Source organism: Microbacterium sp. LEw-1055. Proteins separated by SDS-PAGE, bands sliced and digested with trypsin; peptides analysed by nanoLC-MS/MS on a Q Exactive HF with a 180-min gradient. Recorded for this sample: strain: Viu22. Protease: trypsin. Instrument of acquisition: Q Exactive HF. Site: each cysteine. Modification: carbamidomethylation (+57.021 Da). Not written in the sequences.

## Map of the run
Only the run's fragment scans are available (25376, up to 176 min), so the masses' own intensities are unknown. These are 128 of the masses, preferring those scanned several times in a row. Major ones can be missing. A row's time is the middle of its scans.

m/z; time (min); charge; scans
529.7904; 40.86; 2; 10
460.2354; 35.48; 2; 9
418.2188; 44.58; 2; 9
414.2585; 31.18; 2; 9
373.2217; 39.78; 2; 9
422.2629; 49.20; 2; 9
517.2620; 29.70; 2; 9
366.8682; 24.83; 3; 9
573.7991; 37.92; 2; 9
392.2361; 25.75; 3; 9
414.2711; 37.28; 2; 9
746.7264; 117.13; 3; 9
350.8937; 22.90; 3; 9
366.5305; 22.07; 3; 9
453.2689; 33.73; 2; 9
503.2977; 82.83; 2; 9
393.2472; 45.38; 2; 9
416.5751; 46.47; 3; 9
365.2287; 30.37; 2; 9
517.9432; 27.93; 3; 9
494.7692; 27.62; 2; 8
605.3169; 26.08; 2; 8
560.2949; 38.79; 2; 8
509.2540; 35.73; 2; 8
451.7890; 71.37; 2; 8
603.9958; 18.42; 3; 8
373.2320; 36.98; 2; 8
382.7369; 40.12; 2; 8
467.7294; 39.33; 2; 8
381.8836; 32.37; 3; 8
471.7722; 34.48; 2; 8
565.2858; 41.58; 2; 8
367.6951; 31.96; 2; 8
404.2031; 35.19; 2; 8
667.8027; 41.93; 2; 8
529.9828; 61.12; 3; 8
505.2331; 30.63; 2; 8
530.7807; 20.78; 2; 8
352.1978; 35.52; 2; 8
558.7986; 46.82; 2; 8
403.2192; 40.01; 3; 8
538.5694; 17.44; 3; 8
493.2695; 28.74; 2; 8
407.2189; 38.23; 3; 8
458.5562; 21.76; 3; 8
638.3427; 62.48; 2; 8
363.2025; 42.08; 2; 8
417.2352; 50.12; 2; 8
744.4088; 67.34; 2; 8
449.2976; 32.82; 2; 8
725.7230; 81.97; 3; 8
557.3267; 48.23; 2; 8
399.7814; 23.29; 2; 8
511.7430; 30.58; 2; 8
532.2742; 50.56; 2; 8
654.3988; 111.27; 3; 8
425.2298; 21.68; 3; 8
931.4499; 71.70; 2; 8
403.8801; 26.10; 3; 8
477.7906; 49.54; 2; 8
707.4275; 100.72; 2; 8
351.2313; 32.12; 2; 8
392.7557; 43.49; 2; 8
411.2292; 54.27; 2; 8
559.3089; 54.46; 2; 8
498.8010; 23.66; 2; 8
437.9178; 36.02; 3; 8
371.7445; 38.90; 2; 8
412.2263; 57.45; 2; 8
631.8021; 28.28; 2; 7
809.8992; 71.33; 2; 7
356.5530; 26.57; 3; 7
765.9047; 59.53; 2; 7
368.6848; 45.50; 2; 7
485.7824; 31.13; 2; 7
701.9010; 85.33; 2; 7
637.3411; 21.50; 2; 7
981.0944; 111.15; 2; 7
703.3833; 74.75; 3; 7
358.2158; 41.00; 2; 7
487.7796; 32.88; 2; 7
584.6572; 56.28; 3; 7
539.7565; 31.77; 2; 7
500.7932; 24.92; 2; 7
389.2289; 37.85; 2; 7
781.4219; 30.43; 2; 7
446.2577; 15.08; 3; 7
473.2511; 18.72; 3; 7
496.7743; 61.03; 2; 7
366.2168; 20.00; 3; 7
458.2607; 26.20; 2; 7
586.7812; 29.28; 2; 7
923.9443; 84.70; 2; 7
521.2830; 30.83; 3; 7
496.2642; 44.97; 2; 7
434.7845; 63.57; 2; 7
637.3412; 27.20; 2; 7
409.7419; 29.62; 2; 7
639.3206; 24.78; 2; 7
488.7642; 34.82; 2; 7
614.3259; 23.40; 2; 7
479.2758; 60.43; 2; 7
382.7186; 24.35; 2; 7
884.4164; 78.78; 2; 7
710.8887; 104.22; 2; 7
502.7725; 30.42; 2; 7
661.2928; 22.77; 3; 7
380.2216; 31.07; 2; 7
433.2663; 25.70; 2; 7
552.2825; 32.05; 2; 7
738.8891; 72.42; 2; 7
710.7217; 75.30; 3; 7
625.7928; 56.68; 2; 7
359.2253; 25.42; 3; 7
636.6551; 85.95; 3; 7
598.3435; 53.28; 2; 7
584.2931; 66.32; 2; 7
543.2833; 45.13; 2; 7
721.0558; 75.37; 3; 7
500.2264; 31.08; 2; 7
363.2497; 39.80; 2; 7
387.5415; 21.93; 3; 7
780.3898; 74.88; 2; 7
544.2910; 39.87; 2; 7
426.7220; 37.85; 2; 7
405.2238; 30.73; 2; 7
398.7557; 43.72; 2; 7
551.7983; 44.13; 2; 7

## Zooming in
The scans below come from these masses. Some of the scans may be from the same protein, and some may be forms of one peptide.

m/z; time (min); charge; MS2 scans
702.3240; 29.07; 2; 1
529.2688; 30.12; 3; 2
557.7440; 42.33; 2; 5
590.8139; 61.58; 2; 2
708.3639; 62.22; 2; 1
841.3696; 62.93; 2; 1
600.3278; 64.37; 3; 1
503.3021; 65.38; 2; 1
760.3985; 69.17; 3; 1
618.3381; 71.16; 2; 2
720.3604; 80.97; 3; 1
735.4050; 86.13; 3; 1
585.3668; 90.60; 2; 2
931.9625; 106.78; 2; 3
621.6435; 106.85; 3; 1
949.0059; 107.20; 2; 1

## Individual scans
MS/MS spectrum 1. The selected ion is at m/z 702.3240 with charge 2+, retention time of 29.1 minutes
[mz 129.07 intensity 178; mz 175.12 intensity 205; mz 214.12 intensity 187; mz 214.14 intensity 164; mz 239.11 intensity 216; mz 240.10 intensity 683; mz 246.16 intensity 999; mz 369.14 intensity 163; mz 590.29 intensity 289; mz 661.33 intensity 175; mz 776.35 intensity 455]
Best match: QQEELDAAASDAR
Certainty: 0.90
Marked peaks: 175.12 (y1 +R), 246.16 (y2 +A), 590.29 (y6), 661.33 (y7 +A), 776.35 (y8 +D), 239.11 (b2-H2O), 240.10 (b2-NH3), 369.14 (b3-NH3)

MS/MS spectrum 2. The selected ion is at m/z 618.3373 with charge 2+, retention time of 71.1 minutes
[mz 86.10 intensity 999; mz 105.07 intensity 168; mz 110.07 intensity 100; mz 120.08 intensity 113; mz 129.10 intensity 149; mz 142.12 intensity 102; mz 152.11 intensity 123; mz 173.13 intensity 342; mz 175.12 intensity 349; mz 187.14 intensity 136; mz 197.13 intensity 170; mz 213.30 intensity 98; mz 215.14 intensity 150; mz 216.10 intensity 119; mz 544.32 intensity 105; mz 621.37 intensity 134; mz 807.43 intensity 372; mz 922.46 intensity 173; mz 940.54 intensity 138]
Best match: LTVDGELIGYR
Certainty: 0.99
Marked peaks: 175.12 (y1 +R), 621.37 (y5), 807.43 (y7 +GE), 922.46 (y8 +D), 215.14 (b2 +LT), 197.13 (b2-H2O), 187.14 (a2), 86.10 (immonium L/I)

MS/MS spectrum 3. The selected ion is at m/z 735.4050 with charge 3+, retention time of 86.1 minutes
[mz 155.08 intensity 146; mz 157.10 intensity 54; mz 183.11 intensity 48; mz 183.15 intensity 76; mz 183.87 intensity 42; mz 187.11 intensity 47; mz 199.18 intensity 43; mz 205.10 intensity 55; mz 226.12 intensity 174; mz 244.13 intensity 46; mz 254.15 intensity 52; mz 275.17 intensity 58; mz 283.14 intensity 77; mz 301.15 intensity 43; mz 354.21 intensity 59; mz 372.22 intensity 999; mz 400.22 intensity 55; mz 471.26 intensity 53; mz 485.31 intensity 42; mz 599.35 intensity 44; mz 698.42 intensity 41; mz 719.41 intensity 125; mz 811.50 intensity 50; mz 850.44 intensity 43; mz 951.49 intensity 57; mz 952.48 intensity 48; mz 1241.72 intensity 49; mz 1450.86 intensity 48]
Best match: KAVGDKVILDDVTMSFLPGAK
Certainty: 0.99
Marked peaks: 275.17 (y3 +GAK), 372.22 (y4 +P), 485.31 (y5 +L), 719.41 (y7 +SF), 850.44 (y8 +M), 951.49 (y9 +T), 471.26 (b5), 599.35 (b6 +K), 698.42 (b7 +V), 811.50 (b8 +I), 354.21 (y4-H2O), 183.11 (b2-NH3), 155.08 (internal PG), 157.10 (internal VG), 226.12 (internal PGA), 244.13 (internal DK), 301.15 (internal GDK), 400.22 (internal VGDK)

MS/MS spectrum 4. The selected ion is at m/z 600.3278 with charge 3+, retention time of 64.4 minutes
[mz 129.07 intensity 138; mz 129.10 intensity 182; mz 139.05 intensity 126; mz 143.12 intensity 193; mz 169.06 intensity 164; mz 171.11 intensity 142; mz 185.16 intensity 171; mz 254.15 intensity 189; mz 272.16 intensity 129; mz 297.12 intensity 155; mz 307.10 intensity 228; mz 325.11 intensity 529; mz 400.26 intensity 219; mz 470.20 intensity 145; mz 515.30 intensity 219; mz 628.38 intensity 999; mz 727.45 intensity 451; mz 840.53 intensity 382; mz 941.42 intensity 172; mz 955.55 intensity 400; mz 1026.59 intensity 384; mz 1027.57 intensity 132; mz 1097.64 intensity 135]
Best match: QGSSAGLTAADLVLDRPK
Certainty: 0.90
Marked peaks: 400.26 (y3 +RPK), 515.30 (y4 +D), 628.38 (y5 +L), 727.45 (y6 +V), 840.53 (y7 +L), 955.55 (y8 +D), 1026.59 (y9 +A), 1097.64 (y10 +A), 129.10 (y1-H2O), 169.06 (b2-NH3), 470.20 (b6-H2O), 941.42 (b11-H2O), 129.07 (internal AG), 143.12 (internal GL-CO), 171.11 (internal GL)

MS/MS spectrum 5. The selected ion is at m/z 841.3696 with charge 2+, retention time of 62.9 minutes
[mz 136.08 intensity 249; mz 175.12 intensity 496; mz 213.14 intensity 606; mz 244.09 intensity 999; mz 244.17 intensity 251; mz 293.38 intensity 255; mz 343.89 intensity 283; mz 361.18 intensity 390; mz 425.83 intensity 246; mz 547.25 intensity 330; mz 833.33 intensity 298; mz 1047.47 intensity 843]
Best match: NEYDILTGNDADADR
Certainty: 0.90
Marked peaks: 175.12 (y1 +R), 361.18 (y3 +AD), 547.25 (y5 +AD), 833.33 (y8 +GND), 1047.47 (y10 +LT), 244.09 (b2 +NE), 136.08 (immonium Y)

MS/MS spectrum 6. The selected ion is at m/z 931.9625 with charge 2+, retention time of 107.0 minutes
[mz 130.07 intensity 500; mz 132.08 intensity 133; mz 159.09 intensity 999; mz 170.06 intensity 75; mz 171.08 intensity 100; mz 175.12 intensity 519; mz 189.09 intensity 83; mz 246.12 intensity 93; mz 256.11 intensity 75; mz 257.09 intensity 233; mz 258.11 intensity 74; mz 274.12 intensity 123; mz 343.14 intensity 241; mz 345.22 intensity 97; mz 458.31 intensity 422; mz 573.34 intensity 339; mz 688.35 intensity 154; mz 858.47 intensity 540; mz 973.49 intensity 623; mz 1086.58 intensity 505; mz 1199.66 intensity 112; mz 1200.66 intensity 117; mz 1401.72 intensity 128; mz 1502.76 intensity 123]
Best match: WSSTSDLIDGIDDLAVR
Certainty: 0.99
Marked peaks: 175.12 (y1 +R), 345.22 (y3 +AV), 458.31 (y4 +L), 573.34 (y5 +D), 688.35 (y6 +D), 858.47 (y8 +GI), 973.49 (y9 +D), 1086.58 (y10 +I), 1199.66 (y11 +L), 1401.72 (y13 +SD), 1502.76 (y14 +T), 274.12 (b2 +WS), 256.11 (b2-H2O), 343.14 (b3-H2O), 246.12 (a2), 171.08 (internal ST-H2O), 189.09 (internal ST), 159.09 (immonium W), 1200.66 (y11 isotope)

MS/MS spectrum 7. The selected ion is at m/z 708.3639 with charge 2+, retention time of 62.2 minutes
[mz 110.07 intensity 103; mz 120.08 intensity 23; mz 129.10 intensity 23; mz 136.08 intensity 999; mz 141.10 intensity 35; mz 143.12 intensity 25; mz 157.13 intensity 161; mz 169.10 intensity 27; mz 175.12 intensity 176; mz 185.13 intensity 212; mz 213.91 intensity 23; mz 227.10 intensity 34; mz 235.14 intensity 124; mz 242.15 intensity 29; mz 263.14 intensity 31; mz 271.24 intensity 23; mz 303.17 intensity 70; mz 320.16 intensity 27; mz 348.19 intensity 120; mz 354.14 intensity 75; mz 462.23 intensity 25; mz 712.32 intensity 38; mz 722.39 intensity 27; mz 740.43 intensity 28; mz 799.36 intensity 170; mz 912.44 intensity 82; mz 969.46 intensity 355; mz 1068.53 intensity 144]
Best match: ALYVGISSYSAER
Certainty: 0.99
Marked peaks: 175.12 (y1 +R), 462.23 (y4 +SAE), 712.32 (y6 +SY), 799.36 (y7 +S), 912.44 (y8 +I), 969.46 (y9 +G), 1068.53 (y10 +V), 185.13 (b2 +AL), 348.19 (b3 +Y), 157.13 (a2), 235.14 (internal YV-CO), 263.14 (internal YV), 320.16 (internal YVG), 136.08 (immonium Y)

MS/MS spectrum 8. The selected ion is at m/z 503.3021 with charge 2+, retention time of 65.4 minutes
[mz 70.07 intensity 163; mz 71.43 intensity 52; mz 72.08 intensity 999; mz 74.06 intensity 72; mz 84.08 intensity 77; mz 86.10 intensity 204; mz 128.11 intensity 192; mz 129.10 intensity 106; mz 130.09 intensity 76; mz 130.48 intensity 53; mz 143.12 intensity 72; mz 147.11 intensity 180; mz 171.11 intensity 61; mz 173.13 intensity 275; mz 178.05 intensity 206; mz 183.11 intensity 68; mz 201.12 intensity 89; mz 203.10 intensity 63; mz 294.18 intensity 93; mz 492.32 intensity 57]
Best match: VTEIAVVFK
Certainty: 0.99
Marked peaks: 147.11 (y1 +K), 294.18 (y2 +F), 492.32 (y4 +VV), 201.12 (b2 +VT), 129.10 (y1-H2O), 130.09 (y1-NH3), 183.11 (b2-H2O), 173.13 (a2), 143.12 (internal AV-CO), 171.11 (internal AV), 72.08 (immonium V), 74.06 (immonium T), 84.08 (immonium K-NH3), 86.10 (immonium L/I)

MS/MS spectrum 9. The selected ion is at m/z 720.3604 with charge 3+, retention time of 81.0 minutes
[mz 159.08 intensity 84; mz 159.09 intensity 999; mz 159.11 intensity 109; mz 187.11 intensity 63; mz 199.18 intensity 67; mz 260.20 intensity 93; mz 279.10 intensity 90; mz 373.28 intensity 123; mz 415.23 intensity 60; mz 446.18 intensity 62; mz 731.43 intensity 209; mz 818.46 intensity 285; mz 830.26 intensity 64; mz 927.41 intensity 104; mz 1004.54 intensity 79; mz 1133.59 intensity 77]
Best match: YDFKGTGASVEWSGDSVLIK
Certainty: 0.90
Marked peaks: 260.20 (y2 +IK), 373.28 (y3 +L), 731.43 (y7), 818.46 (y8 +S), 1004.54 (y9 +W), 1133.59 (y10 +E), 279.10 (b2 +YD), 927.41 (b9), 159.08 (internal GT), 159.11 (internal SV-CO), 187.11 (internal SV), 159.09 (immonium W)

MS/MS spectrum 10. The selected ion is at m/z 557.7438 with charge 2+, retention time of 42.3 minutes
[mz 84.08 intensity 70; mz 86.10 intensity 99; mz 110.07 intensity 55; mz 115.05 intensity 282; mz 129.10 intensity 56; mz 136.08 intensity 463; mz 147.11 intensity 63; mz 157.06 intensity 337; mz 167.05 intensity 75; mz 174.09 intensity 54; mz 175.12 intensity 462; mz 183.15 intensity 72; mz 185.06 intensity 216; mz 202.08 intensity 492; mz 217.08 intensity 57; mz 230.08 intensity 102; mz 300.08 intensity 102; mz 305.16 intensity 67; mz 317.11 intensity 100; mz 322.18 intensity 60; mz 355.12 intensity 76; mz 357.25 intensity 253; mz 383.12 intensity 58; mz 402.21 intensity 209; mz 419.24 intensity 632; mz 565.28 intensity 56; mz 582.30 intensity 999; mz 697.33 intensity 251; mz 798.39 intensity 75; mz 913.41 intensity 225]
Best match: SNDTDYPFR
Certainty: 0.99
Marked peaks: 175.12 (y1 +R), 322.18 (y2 +F), 419.24 (y3 +P), 582.30 (y4 +Y), 697.33 (y5 +D), 798.39 (y6 +T), 913.41 (y7 +D), 202.08 (b2 +SN), 317.11 (b3 +D), 305.16 (y2-NH3), 402.21 (y3-NH3), 565.28 (y4-NH3), 185.06 (b2-NH3), 300.08 (b3-NH3), 174.09 (a2), 217.08 (internal DT), 230.08 (internal ND), 136.08 (immonium Y)

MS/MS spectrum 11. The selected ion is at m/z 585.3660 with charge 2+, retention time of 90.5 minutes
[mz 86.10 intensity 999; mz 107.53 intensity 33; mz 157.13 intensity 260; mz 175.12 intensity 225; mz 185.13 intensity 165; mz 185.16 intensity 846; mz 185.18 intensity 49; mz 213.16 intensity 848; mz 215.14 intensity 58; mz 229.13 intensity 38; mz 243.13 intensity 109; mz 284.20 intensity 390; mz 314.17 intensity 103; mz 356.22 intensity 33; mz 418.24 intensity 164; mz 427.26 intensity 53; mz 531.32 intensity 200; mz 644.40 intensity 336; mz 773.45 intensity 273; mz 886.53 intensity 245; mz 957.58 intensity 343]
Best match: VLAIELITAAR
Certainty: 0.99
Marked peaks: 175.12 (y1 +R), 418.24 (y4 +TAA), 531.32 (y5 +I), 644.40 (y6 +L), 773.45 (y7 +E), 886.53 (y8 +I), 957.58 (y9 +A), 213.16 (b2 +VL), 284.20 (b3 +A), 229.13 (y2-NH3), 185.16 (a2), 157.13 (internal LA-CO), 185.13 (internal LA), 215.14 (internal IT), 243.13 (internal IE), 314.17 (internal AIE), 356.22 (internal IEL), 427.26 (internal LAIE), 86.10 (immonium L/I)

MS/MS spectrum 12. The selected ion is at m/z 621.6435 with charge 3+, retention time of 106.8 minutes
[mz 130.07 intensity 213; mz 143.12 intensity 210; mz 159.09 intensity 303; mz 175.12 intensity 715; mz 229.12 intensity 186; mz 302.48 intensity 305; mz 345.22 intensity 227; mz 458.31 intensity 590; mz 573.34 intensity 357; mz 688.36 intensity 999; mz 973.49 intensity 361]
The same neutral mass as scan 6, in a different charge state and at about the same time. The peaks in common include scan 6's y1, y3, y4, y5, y6 and y9.
Best match: WSSTSDLIDGIDDLAVR
Certainty: 0.90
Marked peaks: 175.12 (y1 +R), 345.22 (y3 +AV), 458.31 (y4 +L), 573.34 (y5 +D), 688.36 (y6 +D), 973.49 (y9 +DGI), 229.12 (internal DL), 159.09 (immonium W)

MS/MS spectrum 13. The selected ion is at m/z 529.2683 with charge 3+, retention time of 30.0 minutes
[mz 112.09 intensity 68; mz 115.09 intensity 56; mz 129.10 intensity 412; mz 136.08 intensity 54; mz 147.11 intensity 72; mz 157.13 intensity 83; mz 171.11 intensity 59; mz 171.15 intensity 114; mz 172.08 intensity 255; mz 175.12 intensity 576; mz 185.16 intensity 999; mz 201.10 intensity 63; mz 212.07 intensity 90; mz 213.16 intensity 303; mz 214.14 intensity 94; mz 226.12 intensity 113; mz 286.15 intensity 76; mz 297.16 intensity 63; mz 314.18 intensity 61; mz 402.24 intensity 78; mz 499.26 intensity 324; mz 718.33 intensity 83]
Best match: not identified

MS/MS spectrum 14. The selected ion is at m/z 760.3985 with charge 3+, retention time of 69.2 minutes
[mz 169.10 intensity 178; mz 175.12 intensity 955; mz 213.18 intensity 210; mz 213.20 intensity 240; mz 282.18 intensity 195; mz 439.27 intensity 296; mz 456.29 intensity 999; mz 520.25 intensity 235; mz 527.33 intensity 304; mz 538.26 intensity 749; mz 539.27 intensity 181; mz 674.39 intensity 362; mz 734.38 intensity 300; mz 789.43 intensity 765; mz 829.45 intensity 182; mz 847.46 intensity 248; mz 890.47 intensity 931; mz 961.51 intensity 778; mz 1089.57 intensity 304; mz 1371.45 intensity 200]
Best match: EISHAPVIASGGAGAATDFAPAIR
Certainty: 0.90
Marked peaks: 175.12 (y1 +R), 456.29 (y4 +PAI), 527.33 (y5 +A), 674.39 (y6 +F), 789.43 (y7 +D), 890.47 (y8 +T), 961.51 (y9 +A), 1089.57 (y11 +GA), 538.26 (b5), 734.38 (b7 +PV), 847.46 (b8 +I), 439.27 (y4-NH3), 520.25 (b5-H2O), 829.45 (b8-H2O), 169.10 (internal AP), 282.18 (internal PAI)

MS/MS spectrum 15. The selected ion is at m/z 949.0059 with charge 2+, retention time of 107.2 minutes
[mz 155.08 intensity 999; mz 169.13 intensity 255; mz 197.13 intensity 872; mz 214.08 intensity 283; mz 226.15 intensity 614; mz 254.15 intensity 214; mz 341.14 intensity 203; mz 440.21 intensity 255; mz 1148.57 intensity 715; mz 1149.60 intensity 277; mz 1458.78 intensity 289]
Best match: ADPGVPVIPYLLGAGTDNK
Certainty: 0.60
Marked peaks: 1148.57 (y11), 341.14 (b4), 440.21 (b5 +V), 254.15 (internal PGV)

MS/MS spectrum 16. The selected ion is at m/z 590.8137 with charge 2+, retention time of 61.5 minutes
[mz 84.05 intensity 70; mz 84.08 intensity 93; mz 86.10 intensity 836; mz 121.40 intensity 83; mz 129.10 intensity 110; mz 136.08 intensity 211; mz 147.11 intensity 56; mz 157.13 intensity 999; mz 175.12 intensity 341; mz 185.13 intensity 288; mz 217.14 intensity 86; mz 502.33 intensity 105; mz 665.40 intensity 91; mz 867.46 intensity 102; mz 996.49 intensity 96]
Best match: ALESDYTLIR
Certainty: 0.99
Marked peaks: 175.12 (y1 +R), 502.33 (y4 +TLI), 665.40 (y5 +Y), 867.46 (y7 +SD), 996.49 (y8 +E), 185.13 (b2 +AL), 157.13 (a2), 84.05 (immonium E-H2O), 86.10 (immonium L/I), 136.08 (immonium Y)

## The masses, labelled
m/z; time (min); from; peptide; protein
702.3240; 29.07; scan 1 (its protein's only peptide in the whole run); QQEELDAAASDAR; prfA (rests on one peptide)
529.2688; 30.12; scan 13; unknown; -
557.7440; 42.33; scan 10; SNDTDYPFR; Xaa-Pro aminopeptidase (A0A147FAE5)
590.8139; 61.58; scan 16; ALESDYTLIR; -
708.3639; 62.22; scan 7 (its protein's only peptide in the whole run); ALYVGISSYSAER; Aldo/keto reductase (A0A147F5W5) (rests on one peptide)
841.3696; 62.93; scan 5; NEYDILTGNDADADR; -
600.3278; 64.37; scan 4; QGSSAGLTAADLVLDRPK; -
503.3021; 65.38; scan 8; VTEIAVVFK; zwf
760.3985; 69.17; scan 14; EISHAPVIASGGAGAATDFAPAIR; -
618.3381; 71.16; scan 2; LTVDGELIGYR; -
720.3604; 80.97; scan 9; YDFKGTGASVEWSGDSVLIK; -
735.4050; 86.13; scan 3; KAVGDKVILDDVTMSFLPGAK; -
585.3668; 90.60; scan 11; VLAIELITAAR; -
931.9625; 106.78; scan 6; WSSTSDLIDGIDDLAVR; -
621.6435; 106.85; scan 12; WSSTSDLIDGIDDLAVR; -
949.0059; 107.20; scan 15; ADPGVPVIPYLLGAGTDNK (uncertain); -